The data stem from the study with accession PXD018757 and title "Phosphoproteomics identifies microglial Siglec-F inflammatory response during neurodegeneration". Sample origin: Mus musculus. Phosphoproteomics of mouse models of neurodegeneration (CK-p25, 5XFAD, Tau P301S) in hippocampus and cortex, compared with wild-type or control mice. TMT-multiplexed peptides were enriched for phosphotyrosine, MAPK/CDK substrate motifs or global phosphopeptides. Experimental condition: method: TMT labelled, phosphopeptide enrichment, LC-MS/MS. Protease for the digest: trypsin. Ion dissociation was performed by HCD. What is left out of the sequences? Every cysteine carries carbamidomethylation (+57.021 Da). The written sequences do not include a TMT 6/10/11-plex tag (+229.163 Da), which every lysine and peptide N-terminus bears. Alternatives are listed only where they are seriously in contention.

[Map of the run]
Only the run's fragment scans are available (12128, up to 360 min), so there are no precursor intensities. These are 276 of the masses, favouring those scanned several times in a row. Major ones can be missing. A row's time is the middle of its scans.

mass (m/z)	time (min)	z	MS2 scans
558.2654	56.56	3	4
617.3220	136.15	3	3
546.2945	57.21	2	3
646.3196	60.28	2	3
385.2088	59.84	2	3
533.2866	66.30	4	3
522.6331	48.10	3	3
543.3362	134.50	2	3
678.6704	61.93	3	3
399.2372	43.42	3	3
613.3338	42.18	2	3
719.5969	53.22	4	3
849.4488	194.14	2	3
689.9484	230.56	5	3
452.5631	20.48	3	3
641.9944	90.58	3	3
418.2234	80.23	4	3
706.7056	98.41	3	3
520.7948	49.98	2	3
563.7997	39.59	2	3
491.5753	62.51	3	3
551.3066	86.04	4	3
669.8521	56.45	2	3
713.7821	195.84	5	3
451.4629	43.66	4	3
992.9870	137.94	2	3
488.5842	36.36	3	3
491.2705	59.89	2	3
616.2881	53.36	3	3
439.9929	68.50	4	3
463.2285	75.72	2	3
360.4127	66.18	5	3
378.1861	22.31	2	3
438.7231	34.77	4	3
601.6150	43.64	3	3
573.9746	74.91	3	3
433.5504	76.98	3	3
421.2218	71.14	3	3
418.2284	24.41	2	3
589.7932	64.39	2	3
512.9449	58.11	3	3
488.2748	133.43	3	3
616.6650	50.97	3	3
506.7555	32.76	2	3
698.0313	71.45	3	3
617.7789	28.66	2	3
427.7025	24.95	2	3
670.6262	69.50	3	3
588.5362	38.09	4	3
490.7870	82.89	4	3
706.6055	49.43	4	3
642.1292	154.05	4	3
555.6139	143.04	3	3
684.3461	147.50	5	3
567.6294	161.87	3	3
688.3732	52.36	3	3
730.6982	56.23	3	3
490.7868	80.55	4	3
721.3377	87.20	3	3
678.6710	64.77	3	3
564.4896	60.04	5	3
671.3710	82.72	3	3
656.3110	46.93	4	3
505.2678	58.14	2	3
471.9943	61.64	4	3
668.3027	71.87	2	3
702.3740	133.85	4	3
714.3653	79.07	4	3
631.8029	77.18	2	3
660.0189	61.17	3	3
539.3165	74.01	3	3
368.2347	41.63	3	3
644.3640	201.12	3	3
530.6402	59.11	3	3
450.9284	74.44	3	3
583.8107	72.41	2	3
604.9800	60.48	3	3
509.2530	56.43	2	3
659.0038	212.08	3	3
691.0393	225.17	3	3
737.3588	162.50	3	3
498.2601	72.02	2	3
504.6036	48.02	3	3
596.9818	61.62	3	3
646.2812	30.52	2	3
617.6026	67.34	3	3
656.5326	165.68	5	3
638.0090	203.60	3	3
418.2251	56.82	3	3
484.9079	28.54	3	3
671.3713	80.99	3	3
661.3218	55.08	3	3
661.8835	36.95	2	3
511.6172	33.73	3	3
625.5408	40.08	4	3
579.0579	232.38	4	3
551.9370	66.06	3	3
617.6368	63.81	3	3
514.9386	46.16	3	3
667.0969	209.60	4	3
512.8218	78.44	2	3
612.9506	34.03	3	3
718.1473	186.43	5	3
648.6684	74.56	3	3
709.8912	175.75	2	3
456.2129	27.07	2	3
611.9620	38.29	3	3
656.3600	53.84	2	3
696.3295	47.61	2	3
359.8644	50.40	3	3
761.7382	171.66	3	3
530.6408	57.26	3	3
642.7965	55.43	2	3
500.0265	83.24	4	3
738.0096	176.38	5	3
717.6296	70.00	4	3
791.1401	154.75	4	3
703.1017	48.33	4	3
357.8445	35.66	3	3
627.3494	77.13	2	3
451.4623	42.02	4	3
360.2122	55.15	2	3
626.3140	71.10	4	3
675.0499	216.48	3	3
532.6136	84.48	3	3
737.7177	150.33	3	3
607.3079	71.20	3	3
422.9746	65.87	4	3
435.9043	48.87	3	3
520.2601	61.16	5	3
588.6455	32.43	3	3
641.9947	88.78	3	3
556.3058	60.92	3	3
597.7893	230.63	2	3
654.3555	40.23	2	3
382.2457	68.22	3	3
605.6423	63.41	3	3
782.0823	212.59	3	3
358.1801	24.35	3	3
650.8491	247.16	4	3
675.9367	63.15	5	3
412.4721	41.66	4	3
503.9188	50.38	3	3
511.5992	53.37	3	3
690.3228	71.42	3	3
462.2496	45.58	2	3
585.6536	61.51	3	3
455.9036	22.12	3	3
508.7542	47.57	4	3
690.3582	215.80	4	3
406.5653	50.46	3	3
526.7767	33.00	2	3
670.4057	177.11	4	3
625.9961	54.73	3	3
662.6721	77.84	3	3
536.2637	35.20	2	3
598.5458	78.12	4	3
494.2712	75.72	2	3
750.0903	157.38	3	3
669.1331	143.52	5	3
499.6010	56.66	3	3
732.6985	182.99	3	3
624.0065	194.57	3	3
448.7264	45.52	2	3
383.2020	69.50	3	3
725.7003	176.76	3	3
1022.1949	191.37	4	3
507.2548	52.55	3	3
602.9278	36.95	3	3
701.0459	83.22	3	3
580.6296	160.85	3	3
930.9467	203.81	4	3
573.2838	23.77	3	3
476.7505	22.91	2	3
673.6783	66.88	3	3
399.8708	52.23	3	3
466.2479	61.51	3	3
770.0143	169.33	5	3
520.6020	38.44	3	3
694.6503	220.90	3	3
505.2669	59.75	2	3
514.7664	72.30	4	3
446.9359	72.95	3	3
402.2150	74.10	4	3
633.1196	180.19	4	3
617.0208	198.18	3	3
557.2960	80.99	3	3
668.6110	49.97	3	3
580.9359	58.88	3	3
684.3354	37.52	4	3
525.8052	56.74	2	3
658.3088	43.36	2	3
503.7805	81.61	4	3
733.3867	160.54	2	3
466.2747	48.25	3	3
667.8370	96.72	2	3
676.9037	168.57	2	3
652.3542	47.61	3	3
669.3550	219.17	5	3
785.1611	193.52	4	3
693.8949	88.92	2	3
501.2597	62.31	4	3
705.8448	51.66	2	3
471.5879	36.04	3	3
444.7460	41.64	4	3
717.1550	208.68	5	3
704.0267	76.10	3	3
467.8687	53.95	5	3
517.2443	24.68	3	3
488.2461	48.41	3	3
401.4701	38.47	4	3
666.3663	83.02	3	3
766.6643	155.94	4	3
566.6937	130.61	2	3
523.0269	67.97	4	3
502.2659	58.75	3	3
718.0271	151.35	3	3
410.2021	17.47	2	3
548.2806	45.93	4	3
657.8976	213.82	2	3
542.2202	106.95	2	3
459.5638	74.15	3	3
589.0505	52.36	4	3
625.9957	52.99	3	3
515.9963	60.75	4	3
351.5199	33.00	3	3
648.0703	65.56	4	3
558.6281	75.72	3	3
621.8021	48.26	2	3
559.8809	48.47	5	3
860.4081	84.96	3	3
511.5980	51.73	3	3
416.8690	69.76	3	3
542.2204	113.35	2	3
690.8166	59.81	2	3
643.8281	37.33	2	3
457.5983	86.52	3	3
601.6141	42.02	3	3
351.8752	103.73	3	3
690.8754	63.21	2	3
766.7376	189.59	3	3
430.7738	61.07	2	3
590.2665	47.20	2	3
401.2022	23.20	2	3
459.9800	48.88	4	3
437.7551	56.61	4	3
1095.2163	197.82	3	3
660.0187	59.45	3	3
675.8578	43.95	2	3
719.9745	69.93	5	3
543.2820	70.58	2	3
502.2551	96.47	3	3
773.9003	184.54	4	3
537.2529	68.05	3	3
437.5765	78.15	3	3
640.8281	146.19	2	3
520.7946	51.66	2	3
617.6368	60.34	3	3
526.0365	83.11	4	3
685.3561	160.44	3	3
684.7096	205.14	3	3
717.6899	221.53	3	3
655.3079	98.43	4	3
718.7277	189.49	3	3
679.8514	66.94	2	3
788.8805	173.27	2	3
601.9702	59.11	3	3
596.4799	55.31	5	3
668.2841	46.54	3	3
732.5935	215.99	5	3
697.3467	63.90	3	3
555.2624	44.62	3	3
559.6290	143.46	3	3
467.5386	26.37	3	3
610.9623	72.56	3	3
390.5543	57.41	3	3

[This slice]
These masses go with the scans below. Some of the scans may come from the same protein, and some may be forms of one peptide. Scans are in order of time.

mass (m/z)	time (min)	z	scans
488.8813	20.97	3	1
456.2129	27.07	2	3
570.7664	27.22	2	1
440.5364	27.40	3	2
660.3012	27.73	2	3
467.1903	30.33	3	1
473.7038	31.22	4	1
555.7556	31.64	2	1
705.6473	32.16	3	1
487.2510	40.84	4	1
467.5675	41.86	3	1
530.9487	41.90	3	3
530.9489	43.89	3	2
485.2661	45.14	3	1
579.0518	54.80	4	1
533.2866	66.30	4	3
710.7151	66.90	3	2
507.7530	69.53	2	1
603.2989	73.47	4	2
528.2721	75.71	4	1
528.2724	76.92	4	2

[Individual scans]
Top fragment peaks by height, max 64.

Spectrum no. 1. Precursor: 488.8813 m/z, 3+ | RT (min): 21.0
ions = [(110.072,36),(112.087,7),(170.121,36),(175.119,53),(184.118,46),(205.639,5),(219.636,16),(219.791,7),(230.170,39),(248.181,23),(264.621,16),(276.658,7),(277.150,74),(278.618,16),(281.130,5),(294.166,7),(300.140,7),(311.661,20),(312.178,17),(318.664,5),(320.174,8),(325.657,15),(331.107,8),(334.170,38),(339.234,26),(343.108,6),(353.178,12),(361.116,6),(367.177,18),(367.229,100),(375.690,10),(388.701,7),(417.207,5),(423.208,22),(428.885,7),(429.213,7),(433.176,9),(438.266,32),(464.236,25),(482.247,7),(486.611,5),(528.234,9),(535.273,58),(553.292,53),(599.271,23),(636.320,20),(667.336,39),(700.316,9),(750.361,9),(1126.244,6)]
Hits:
  HADQES(+79.97)ESPR (weak, 50%)
  HADQESES(+79.97)PR (very weak, 30%)
From: Fc receptor-like protein 5 (Fcrl5, Q68SN8), if the peptide is right
Fragment assignments (best match): b1 at 367.229; b3++ at 277.150; b3 at 553.292; y1 at 175.119; b1++ at 184.118; whole tag at 230.170; imm. H at 110.072; b2 at 438.266; a1 at 339.234; b2++ at 219.636; imm. R-NH3 at 112.087

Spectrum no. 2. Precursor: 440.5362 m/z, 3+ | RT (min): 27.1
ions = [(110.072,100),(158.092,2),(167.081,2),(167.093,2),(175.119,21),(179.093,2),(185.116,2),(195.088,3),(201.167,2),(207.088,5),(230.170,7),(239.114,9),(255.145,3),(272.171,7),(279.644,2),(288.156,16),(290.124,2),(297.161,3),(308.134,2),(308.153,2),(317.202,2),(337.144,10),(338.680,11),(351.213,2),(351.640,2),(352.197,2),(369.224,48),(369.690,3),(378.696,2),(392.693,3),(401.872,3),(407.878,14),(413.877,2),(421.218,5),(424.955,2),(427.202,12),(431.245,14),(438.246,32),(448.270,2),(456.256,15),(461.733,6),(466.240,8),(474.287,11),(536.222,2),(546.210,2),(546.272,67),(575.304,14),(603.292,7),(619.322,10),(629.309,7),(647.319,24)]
Hits:
  SGGDTHS(+79.97)PPR (very strong, 99%)
From: SLIT-ROBO Rho GTPase-activating protein 3 (Srgap3, Q812A2)
Fragment assignments: imm. H at 110.072; b4 at 546.272; y3 at 369.224; y4-H3PO4 at 438.246; b5 at 647.319; y1 at 175.119; y5-H3PO4++ at 288.156; b3 at 431.245; parent-H3PO4+++ at 407.878; y5-H3PO4 at 575.304; b7-H3PO4++ at 427.202; y6-H3PO4++ at 338.680; y5++ at 337.144; a5 at 619.322; internal TH at 239.114; whole tag at 230.170; y2 at 272.171; b5-H2O at 629.309; y2-NH3 at 255.145; b6++ at 392.693; y3-NH3 at 352.197; y1-NH3 at 158.092; b1 at 317.202; y4 at 536.222; y3-H2O at 351.213; y3++ at 185.116

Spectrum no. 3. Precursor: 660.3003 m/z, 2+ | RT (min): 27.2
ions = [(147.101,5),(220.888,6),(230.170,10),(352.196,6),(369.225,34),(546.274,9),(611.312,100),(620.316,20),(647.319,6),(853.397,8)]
The same neutral mass as scan 2, at another charge and at about the same time. The peaks in common include that scan's b4, b5 and y3.
Hits:
  SGGDTHS(+79.97)PPR (strong, 90%)
From: SLIT-ROBO Rho GTPase-activating protein 3 (Srgap3, Q812A2)
Fragment assignments: parent-H3PO4++ at 611.312; y3 at 369.225; whole tag at 230.170; b4 at 546.274; b7-H3PO4 at 853.397; b5 at 647.319; y3-NH3 at 352.196

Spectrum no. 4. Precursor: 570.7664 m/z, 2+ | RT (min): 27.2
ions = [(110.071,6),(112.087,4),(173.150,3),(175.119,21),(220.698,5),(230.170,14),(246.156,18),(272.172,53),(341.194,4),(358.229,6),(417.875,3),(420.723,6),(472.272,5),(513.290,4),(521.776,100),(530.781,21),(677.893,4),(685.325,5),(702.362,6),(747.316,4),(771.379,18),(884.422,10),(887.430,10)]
Hits:
  QNTES(+79.97)PR (very strong, 99%)
From: Rho GTPase-activating protein 39 (Arhgap39, P59281)
Fragment assignments: parent-H3PO4++ at 521.776; y2 at 272.172; y1 at 175.119; b5-H3PO4 at 771.379; whole tag at 230.170; b1 at 358.229; b4 at 702.362; b2 at 472.272; imm. R-NH3 at 112.087; y3-H3PO4 at 341.194

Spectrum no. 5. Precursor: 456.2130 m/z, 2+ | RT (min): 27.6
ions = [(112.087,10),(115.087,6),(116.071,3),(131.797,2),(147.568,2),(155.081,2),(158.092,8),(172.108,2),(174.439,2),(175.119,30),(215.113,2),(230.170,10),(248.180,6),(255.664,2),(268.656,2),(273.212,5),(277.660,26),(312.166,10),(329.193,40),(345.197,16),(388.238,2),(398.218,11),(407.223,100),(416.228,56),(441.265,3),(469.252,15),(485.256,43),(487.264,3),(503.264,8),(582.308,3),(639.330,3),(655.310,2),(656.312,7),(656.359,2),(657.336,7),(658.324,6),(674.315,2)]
Hits: no confident match

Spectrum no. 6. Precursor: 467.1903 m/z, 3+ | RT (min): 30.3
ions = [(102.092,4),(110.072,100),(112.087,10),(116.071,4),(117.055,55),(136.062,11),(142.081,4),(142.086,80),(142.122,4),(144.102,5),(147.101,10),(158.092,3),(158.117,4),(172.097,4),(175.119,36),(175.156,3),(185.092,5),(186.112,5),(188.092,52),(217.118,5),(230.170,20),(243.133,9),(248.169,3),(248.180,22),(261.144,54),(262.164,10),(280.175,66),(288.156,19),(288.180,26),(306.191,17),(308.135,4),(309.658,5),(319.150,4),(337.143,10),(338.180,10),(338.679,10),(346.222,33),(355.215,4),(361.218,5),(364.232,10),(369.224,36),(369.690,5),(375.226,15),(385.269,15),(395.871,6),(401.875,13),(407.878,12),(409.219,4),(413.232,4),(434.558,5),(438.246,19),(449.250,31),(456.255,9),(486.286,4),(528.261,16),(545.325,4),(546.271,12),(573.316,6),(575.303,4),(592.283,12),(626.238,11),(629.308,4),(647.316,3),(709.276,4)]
Against scan 2, the neutral mass is about 79.96 Da heavier. Recurring here: scan 2's y1, y3 and y5++. Moved by the same mass: that scan's b4 to 626.238.
Hits:
  S(+79.97)GGDTHS(+79.97)PPR (strong, 95%)
From: SLIT-ROBO Rho GTPase-activating protein 3 (Srgap3, Q812A2)
Fragment assignments: imm. H at 110.072; y1 at 175.119; y3 at 369.224; whole tag at 230.170; y5-H3PO4++ at 288.156; y4-H3PO4 at 438.246; b4-H3PO4 at 528.261; b4 at 626.238; y6-H3PO4++ at 338.679; imm. R-NH3 at 112.087; y5++ at 337.143; y5-H3PO4 at 575.303; b5-H2O at 709.276; b5-H3PO4 at 629.308; b3-H3PO4 at 413.232; y1-NH3 at 158.092

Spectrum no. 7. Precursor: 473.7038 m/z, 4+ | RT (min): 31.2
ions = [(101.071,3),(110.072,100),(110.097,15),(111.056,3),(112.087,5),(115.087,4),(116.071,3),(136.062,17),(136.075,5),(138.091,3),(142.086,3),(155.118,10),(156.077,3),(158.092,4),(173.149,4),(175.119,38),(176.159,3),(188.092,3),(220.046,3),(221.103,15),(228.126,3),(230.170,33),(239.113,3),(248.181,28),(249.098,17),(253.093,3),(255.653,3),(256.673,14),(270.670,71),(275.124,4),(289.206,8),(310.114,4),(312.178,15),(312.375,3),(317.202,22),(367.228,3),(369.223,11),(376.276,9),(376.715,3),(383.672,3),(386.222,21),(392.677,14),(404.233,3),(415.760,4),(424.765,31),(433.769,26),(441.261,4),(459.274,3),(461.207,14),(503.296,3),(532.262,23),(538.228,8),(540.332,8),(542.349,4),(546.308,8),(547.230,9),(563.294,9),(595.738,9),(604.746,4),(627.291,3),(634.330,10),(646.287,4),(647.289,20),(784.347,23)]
Hits:
  SSS(+79.97)LDGDHHDGYHR (moderate, 75%)
  SS(+79.97)SLDGDHHDGYHR (very weak, 20%)
From: pre-mRNA 3' end processing protein WDR33 (Wdr33, Q8K4P0)
Fragment assignments (best match): imm. H at 110.072; y1 at 175.119; whole tag at 230.170; y6 at 784.347; y4 at 532.262; b1 at 317.202; b2-H2O at 386.222; y5 at 647.289; y2 at 312.178; y6++ at 392.677; y7++ at 461.207; y9++ at 547.230; y10-H2O++ at 595.738; a1 at 289.206; y9-H2O++ at 538.228; imm. Y at 136.075; imm. R-NH3 at 112.087; y1-NH3 at 158.092; internal GDH at 310.114; y10++ at 604.746; internal HH at 275.124; y6-H2O++ at 383.672; internal DH at 253.093; b2 at 404.233

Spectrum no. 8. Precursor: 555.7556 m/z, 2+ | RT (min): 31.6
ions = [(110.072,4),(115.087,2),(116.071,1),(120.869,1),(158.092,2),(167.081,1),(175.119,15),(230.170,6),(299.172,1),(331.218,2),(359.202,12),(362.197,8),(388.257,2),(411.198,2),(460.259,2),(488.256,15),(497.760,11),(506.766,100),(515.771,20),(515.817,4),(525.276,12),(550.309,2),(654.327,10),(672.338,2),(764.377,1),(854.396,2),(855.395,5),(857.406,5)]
Hits: unassigned

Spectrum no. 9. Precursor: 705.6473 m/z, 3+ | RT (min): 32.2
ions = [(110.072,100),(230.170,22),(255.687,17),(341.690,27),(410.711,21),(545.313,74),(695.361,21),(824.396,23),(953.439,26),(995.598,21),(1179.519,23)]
Hits:
  VSEHSS(+79.97)PEEEASPHQR (moderate, 70%)
  VSEHS(+79.97)SPEEEASPHQR (very weak, 20%)
From: Protein phosphatase 1 regulatory subunit 1B (Ppp1r1b, Q60829)
Fragment assignments (best match): imm. H at 110.072; b3 at 545.313; b4++ at 341.690; y8 at 953.439; y7 at 824.396; y10 at 1179.519; whole tag at 230.170; y6 at 695.361

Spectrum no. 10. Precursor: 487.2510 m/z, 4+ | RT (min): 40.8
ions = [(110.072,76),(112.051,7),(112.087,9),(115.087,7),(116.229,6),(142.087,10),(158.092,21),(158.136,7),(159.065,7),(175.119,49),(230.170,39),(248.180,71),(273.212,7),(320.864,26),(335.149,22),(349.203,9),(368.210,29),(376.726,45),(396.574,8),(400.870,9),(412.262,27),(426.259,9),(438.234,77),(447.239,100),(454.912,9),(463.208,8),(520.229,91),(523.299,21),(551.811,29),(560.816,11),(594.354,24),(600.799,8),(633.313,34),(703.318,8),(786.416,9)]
Hits: unassigned

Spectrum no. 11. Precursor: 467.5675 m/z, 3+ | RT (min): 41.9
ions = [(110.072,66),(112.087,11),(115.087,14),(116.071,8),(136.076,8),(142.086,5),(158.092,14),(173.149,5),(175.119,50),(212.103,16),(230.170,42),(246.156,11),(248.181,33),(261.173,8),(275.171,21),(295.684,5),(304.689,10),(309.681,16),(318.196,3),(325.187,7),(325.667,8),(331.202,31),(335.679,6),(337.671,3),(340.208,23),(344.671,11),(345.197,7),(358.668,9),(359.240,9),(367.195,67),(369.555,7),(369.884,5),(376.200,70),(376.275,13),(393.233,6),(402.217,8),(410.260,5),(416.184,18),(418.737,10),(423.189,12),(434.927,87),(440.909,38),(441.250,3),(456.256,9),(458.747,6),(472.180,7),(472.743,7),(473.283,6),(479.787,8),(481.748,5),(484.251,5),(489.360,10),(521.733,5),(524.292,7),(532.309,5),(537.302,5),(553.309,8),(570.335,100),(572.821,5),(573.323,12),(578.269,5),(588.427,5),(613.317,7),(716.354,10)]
Hits:
  YRS(+79.97)DPNLAR (very strong, 99%)
From: Regulating synaptic membrane exocytosis 1 (Rims1, F6VBV0) (or a close relative)
Fragment assignments: y5 at 570.335; b4-H3PO4++ at 367.195; y1 at 175.119; whole tag at 230.170; b2++ at 275.171; b4++ at 416.184; b3-H3PO4++ at 309.681; y1-NH3 at 158.092; imm. R-NH3 at 112.087; y2 at 246.156; b3++ at 358.668; y3 at 359.240; y4-NH3 at 456.256; imm. Y at 136.076; y5-NH3 at 553.309; b6-H3PO4++ at 472.743; internal PNL at 325.187; y4 at 473.283; b1 at 393.233; b2-NH3 at 532.309; b6++ at 521.733; b7++ at 578.269

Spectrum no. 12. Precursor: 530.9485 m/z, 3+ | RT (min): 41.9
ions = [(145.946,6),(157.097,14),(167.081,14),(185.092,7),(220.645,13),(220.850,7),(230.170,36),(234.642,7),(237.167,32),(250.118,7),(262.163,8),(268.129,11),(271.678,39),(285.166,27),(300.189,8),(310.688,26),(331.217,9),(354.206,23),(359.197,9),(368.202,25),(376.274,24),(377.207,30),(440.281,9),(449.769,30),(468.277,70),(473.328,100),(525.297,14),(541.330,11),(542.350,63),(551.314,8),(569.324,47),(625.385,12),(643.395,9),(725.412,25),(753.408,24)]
Hits:
  THTPSPTS(+79.97)PK (very strong, 98%)
From: Adenylyl cyclase-associated protein 2 (Cap2, Q9CYT6)
Fragment assignments: y2 at 473.328; b2 at 468.277; y3-H3PO4 at 542.350; b3 at 569.324; y3-H3PO4++ at 271.678; whole tag at 230.170; y2++ at 237.167; b5++ at 377.207; b3++ at 285.166; a5 at 725.412; b5-H2O++ at 368.202; b5 at 753.408; y1 at 376.274; internal PS-H2O at 167.081; internal PS-CO at 157.097; a3 at 541.330; y4-H3PO4 at 643.395; b1 at 331.217; a2 at 440.281; b3-H2O at 551.314; internal PS at 185.092; b2++ at 234.642

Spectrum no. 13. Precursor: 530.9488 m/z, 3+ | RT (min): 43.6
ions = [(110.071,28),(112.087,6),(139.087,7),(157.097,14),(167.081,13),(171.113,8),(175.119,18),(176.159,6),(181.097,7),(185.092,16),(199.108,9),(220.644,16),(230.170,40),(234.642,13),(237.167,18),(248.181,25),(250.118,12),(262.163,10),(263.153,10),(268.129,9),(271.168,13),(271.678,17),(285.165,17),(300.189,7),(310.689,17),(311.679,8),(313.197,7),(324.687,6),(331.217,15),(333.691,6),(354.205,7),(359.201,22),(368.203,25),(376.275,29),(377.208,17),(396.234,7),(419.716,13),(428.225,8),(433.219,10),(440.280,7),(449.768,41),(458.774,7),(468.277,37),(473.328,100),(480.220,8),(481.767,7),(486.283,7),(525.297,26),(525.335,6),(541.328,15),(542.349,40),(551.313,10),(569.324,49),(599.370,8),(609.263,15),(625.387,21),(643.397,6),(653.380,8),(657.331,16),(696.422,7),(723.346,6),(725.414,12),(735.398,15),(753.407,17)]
The same precursor as scan 12, but 2 min later. Shared peaks include scan 12's b2++, b3, b3++, b5, b5++, y1, y2 and y2++.
Hits:
  THTPSPTS(+79.97)PK (very strong, 98%)
From: Adenylyl cyclase-associated protein 2 (Cap2, Q9CYT6)
Fragment assignments: y2 at 473.328; b3 at 569.324; whole tag at 230.170; y3-H3PO4 at 542.349; b2 at 468.277; y1 at 376.275; imm. H at 110.071; b5-H2O++ at 368.203; y2++ at 237.167; y3-H3PO4++ at 271.678; b3++ at 285.165; b5 at 753.407; b5++ at 377.208; internal PS at 185.092; b5-H2O at 735.398; b1 at 331.217; a3 at 541.328; internal PS-CO at 157.097; b2++ at 234.642; y5++ at 419.716; internal PS-H2O at 167.081; a5 at 725.414; b3-H2O at 551.313; internal TP at 199.108; internal TP-CO at 171.113; internal TP-H2O at 181.097; a2 at 440.280; b4++ at 333.691; b4-H2O++ at 324.687; y4-H3PO4 at 643.397

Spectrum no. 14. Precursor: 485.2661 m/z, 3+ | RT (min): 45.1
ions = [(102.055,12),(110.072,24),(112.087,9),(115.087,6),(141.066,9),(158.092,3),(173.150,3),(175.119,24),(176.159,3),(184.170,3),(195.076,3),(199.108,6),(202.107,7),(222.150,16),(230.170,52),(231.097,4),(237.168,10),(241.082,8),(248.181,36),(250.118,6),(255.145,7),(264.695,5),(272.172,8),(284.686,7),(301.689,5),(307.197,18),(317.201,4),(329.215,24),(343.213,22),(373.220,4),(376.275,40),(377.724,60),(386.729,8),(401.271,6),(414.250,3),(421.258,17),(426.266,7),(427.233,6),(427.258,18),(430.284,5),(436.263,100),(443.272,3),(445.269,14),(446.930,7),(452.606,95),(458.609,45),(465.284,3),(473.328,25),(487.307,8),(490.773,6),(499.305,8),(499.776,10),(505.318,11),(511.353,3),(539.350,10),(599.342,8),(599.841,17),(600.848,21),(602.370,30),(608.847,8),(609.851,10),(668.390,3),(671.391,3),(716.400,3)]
Hits:
  GRIES(+79.97)PEK (very strong, 99%)
From: SLIT-ROBO Rho GTPase-activating protein 3 (Srgap3, Q812A2)
Fragment assignments: parent-H3PO4+++ at 452.606; b5-H3PO4++ at 377.724; whole tag at 230.170; y1 at 376.275; y3 at 602.370; b4++ at 343.213; b2++ at 222.150; imm. E at 102.055; y2 at 505.318; b3-NH3 at 539.350; imm. R-NH3 at 112.087; y2-H2O at 487.307; b2-NH3 at 426.266; b7-H3PO4++ at 490.773; y3++ at 301.689; b4-NH3 at 668.390; y4-H3PO4 at 671.391

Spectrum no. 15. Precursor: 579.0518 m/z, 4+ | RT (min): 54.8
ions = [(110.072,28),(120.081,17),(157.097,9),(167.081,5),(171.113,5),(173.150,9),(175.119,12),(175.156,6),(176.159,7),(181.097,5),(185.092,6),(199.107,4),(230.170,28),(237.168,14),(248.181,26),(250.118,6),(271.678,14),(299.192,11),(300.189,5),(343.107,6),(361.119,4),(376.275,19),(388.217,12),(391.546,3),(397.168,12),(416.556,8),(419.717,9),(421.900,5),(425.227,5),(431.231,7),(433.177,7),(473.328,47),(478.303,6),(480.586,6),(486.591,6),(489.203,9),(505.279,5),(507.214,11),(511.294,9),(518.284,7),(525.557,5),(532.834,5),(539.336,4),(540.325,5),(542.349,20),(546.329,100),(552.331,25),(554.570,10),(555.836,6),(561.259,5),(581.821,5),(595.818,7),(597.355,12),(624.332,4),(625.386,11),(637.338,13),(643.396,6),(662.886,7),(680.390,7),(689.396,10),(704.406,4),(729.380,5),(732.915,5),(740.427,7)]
Compared with scan 13, this peptide measures about 722.35 Da heavier. Shared peaks include that scan's y1, y2, y2++ and y5++. Shifted by that mass, divided by the ion's charge: scan 13's b2++ to 595.818 (b6++ here).
Hits:
  S(+79.97)PTKTHTPSPTS(+79.97)PK (strong, 95%)
From: Adenylyl cyclase-associated protein 2 (Cap2, Q9CYT6)
Fragment assignments: y2 at 473.328; whole tag at 230.170; imm. H at 110.072; y3-H3PO4 at 542.349; y1 at 376.275; y3-H3PO4++ at 271.678; y2++ at 237.168; b7-H2O++ at 637.338; b1 at 397.168; b7-H3PO4++ at 597.355; b9-H3PO4++ at 689.396; y5++ at 419.717; b6++ at 595.818; b7+++ at 431.231; b5-H2O++ at 518.284; y4-H3PO4 at 643.396; b5-H3PO4++ at 478.303; y9-H3PO4++ at 581.821; b9-H2O++ at 729.380

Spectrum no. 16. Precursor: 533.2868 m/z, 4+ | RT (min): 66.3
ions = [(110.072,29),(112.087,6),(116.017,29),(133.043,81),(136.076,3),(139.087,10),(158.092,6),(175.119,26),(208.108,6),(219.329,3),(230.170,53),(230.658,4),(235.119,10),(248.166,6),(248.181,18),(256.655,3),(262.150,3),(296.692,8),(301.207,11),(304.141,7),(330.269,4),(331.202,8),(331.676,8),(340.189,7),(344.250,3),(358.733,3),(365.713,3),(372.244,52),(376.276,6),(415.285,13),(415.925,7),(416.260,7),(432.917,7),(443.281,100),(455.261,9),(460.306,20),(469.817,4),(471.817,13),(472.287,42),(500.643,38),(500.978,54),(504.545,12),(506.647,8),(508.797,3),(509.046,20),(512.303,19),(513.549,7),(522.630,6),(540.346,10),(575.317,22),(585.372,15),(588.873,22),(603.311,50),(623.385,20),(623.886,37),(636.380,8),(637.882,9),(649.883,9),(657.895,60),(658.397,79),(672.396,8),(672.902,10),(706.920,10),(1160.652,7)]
Hits:
  AAACPSS(+79.97)PHKIPLSR (very strong, 98%)
From: SLIT-ROBO Rho GTPase-activating protein 3 (Srgap3, Q812A2)
Fragment assignments: b3 at 443.281; imm. C(cam) at 133.043; whole tag at 230.170; b2 at 372.244; b4 at 603.311; y4 at 472.287; imm. H at 110.072; y1 at 175.119; a4 at 575.317; y8++ at 588.873; y9-H3PO4++ at 623.385; y5 at 585.372; y6++ at 471.817; a3 at 415.285; b1 at 301.207; y7++ at 540.346; y4-NH3 at 455.261; imm. R-NH3 at 112.087; y1-NH3 at 158.092; parent-H3PO4++++ at 508.797; a2 at 344.250; y2 at 262.150

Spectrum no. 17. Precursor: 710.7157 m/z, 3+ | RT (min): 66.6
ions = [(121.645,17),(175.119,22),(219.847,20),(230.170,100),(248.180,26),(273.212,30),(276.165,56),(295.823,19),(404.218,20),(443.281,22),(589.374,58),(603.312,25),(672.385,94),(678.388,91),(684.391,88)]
Hits:
  AAACPSS(+79.97)PHKIPLSR (weak, 40%)
  AAACPSSPHKIPLS(+79.97)R (very weak, 25%)
  AAACPS(+79.97)SPHKIPLSR (very weak, 20%)
From: SLIT-ROBO Rho GTPase-activating protein 3 (Srgap3, Q812A2)
Fragment assignments (best match): whole tag at 230.170; y9++ at 672.385; a1 at 273.212; b4 at 603.312; y1 at 175.119; b3 at 443.281

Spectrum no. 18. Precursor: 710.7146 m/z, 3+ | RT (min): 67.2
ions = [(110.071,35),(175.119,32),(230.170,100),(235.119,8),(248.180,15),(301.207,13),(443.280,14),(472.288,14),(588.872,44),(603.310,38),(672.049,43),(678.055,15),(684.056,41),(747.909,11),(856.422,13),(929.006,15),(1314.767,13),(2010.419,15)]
Same neutral mass as scan 16, in a different charge state. Shared peaks include scan 16's b1, b3, b4, y1, y4 and y8++.
Hits:
  AAACPSS(+79.97)PHKIPLSR (moderate, 75%)
  AAACPS(+79.97)SPHKIPLSR (very weak, 15%)
From: SLIT-ROBO Rho GTPase-activating protein 3 (Srgap3, Q812A2)
Fragment assignments (best match): whole tag at 230.170; y8++ at 588.872; b4 at 603.310; imm. H at 110.071; y1 at 175.119; parent-H3PO4+++ at 678.055; b3 at 443.280; y4 at 472.288; b7-H3PO4 at 856.422; b1 at 301.207; internal PH at 235.119

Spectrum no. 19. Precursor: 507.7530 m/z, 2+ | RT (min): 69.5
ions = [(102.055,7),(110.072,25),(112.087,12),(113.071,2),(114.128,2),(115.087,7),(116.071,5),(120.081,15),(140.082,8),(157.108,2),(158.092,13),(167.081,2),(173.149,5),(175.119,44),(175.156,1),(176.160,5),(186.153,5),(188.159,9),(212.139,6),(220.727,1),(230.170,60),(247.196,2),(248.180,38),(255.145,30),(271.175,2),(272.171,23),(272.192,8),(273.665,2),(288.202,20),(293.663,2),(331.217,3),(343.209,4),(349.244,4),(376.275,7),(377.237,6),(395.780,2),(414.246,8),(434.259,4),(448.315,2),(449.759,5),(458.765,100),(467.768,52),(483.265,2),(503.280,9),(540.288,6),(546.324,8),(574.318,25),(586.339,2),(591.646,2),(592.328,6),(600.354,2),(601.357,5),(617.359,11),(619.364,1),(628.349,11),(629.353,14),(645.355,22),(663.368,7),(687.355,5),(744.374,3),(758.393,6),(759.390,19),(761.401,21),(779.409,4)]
Hits:
  FGS(+79.97)AAPR (very strong, 99%)
From: Metabotropic glutamate receptor 2 (Grm2, Q14BI2)
Fragment assignments: parent-H3PO4++ at 458.765; whole tag at 230.170; y1 at 175.119; y2-NH3 at 255.145; b4-H3PO4 at 574.318; y2 at 272.171; b5-H3PO4 at 645.355; imm. F at 120.081; y1-NH3 at 158.092; imm. R-NH3 at 112.087; b3-H3PO4 at 503.280; y4 at 414.246; b1 at 377.237; y6-H3PO4 at 540.288; y3 at 343.209; b2 at 434.259; a1 at 349.244; y1-H2O at 157.108; y5-H3PO4 at 483.265

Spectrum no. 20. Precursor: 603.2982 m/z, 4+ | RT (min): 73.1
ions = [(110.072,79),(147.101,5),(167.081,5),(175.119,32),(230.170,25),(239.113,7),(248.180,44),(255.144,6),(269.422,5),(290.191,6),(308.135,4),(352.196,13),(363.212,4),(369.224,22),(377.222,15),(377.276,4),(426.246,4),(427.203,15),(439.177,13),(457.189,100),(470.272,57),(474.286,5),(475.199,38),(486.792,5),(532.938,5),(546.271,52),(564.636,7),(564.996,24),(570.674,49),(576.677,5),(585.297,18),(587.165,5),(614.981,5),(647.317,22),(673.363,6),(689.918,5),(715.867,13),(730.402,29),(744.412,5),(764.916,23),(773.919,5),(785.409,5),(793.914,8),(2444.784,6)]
Compared with scan 2, this peptide measures about 1090.58 Da heavier. Recurring here: scan 2's b4, b5, y1 and y3. Moved by the same mass, divided by the ion's charge: scan 2's y3++ to 730.402 (y14++ here).
Hits:
  SGGDTHS(+79.97)PPRGLGPSIDTPPR (very strong, 99%)
From: SLIT-ROBO Rho GTPase-activating protein 3 (Srgap3, Q812A2)
Fragment assignments: imm. H at 110.072; y4 at 470.272; b4 at 546.271; y1 at 175.119; y14++ at 730.402; whole tag at 230.170; y15-H3PO4++ at 764.916; y3 at 369.224; b5 at 647.317; y5 at 585.297; b7-H3PO4++ at 427.203; b13-H3PO4++ at 715.867; y3-NH3 at 352.196; internal TH at 239.113; y13-NH3++ at 673.363; y2-NH3 at 255.144; y7 at 785.409

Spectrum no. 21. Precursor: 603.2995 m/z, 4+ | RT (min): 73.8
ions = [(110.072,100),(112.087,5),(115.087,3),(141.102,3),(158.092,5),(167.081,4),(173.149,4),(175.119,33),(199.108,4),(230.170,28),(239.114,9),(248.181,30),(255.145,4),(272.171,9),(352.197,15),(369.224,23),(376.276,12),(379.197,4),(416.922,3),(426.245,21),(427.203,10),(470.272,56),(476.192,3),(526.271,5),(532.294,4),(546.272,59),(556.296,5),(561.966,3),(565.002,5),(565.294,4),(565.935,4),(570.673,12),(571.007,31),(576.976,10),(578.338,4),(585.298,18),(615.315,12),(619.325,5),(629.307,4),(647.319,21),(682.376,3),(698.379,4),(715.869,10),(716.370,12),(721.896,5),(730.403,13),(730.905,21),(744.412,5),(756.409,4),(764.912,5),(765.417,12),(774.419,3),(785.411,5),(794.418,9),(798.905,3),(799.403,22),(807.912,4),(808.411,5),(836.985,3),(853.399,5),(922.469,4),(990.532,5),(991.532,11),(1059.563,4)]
The same precursor as scan 20. Shared peaks include scan 20's b4, b5, y1, y3, y4, y5, y7 and y14++.
Hits:
  SGGDTHS(+79.97)PPRGLGPSIDTPPR (very strong, 99%)
From: SLIT-ROBO Rho GTPase-activating protein 3 (Srgap3, Q812A2)
Fragment assignments: imm. H at 110.072; b4 at 546.272; y4 at 470.272; y1 at 175.119; whole tag at 230.170; y3 at 369.224; y14++ M+1 at 730.905; b5 at 647.319; y5 at 585.298; y3-NH3 at 352.197; y14++ at 730.403; b13-H3PO4++ M+1 at 716.370; b13-H3PO4++ at 715.869; b7-H3PO4++ at 427.203; internal TH at 239.114; y2 at 272.171; b7-H3PO4 at 853.399; y15-H3PO4++ at 764.912; imm. R-NH3 at 112.087; y7 at 785.411; b15-H3PO4++ M+1 at 808.411; a5 at 619.325; y14-NH3++ at 721.896; y1-NH3 at 158.092; y2-NH3 at 255.145; b5-H2O at 629.307; y6 at 698.379; internal TP at 199.108; internal PPRGLG at 578.338; y9-NH3 at 922.469; b15-H3PO4++ at 807.912; b7++ at 476.192

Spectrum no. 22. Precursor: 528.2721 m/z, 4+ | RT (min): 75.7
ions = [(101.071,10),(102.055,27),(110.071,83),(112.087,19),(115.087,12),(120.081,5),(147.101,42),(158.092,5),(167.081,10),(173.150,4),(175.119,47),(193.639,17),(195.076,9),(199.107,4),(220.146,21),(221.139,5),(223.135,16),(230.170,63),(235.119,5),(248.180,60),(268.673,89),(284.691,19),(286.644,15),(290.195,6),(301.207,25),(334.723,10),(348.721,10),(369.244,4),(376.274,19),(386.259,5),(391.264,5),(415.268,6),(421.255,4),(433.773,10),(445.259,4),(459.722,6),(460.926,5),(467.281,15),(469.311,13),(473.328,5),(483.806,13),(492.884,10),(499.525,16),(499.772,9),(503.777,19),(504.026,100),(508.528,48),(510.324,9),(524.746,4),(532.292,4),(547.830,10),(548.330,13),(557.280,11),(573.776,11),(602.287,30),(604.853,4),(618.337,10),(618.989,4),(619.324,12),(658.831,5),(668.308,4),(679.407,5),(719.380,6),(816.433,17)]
Hits:
  RLS(+79.97)QIGVENTEENRR (very strong, 99%)
From: Fructose-bisphosphate aldolase C (Aldoc, P05063)
Fragment assignments: whole tag at 230.170; y1 at 175.119; y10++ at 602.287; imm. E at 102.055; b3-H3PO4++ at 284.691; imm. R-NH3 at 112.087; parent-H3PO4++++ at 503.777; b1++ at 193.639; y3++ at 223.135; b8-H3PO4++ M+1 at 548.330; y4-NH3 at 557.280; y9++ at 573.776; b6-H3PO4++ at 433.773; b4-H3PO4++ at 348.721; b8-H3PO4++ at 547.830; imm. Q at 101.071; y7++ at 459.722; y1-NH3 at 158.092; y5+++ at 235.119; y11++ at 658.831; y3 at 445.259; b7++ at 532.292; b9-H3PO4++ at 604.853

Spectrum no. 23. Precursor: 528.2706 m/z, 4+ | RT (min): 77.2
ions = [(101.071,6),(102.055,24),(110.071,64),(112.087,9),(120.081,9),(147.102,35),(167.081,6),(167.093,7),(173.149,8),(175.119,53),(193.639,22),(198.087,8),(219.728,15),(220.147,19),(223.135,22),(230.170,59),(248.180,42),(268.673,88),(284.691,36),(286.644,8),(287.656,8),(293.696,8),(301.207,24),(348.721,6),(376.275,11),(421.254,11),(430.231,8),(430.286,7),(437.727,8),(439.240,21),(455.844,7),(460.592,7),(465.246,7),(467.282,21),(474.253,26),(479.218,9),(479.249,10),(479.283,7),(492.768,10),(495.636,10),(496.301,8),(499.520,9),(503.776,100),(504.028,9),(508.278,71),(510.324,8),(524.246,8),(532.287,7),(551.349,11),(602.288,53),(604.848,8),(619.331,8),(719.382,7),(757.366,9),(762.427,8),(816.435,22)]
The same precursor as scan 22, but 2 min later. Shared peaks include scan 22's b1++, y1, y3++ and y10++.
Hits:
  RLS(+79.97)QIGVENTEENRR (very strong, 99%)
From: Fructose-bisphosphate aldolase C (Aldoc, P05063)
Fragment assignments: parent-H3PO4++++ at 503.776; whole tag at 230.170; y1 at 175.119; y10++ at 602.288; b3-H3PO4++ at 284.691; b6-NH3++ at 474.253; imm. E at 102.055; y3++ at 223.135; b1++ at 193.639; imm. R-NH3 at 112.087; y13-H3PO4++ at 757.366; parent-H3PO4++++ M+1 at 504.028; y4++ at 287.656; y8++ at 524.246; b9-H3PO4++ at 604.848; b4-H3PO4++ at 348.721; imm. Q at 101.071

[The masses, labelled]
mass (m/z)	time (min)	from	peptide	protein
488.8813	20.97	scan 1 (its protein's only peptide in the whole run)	HADQES(+79.97)ESPR (uncertain)	Fcrl5, if the peptide is right (rests on one peptide)
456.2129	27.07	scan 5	unlabelled	-
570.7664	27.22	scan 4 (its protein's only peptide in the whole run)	QNTES(+79.97)PR	Arhgap39 (rests on one peptide)
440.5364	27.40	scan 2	SGGDTHS(+79.97)PPR	Srgap3
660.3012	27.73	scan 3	SGGDTHS(+79.97)PPR	Srgap3
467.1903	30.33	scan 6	S(+79.97)GGDTHS(+79.97)PPR	Srgap3
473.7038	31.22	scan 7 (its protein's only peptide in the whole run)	SSS(+79.97)LDGDHHDGYHR (site uncertain)	Wdr33 (rests on one peptide)
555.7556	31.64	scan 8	unlabelled	-
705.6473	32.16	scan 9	VSEHSS(+79.97)PEEEASPHQR (site uncertain)	Ppp1r1b
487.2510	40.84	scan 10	unlabelled	-
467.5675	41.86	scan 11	YRS(+79.97)DPNLAR	Rims1 (or a close relative)
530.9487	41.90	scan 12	THTPSPTS(+79.97)PK	Cap2
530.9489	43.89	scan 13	THTPSPTS(+79.97)PK	Cap2
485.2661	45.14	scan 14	GRIES(+79.97)PEK	Srgap3
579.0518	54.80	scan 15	S(+79.97)PTKTHTPSPTS(+79.97)PK	Cap2
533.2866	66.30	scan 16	AAACPSS(+79.97)PHKIPLSR	Srgap3
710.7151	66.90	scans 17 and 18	AAACPSS(+79.97)PHKIPLSR (site uncertain)	Srgap3
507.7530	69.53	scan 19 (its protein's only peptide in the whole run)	FGS(+79.97)AAPR	Grm2 (rests on one peptide)
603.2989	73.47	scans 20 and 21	SGGDTHS(+79.97)PPRGLGPSIDTPPR	Srgap3
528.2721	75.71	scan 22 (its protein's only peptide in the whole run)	RLS(+79.97)QIGVENTEENRR	Aldoc (rests on one peptide)
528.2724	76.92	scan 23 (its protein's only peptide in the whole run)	RLS(+79.97)QIGVENTEENRR	Aldoc (rests on one peptide)

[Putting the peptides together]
- Scans 2, 3, 6, 14, 16, 17, 18, 20 and 21: 4 peptides of SLIT-ROBO Rho GTPase-activating protein 3 (Srgap3, Q812A2). These scans cover residues 868-911 of its 1099 residues.
- Scans 12, 13 and 15: 2 peptides of Adenylyl cyclase-associated protein 2 (Cap2, Q9CYT6). These scans cover residues 300-313 of its 476 residues.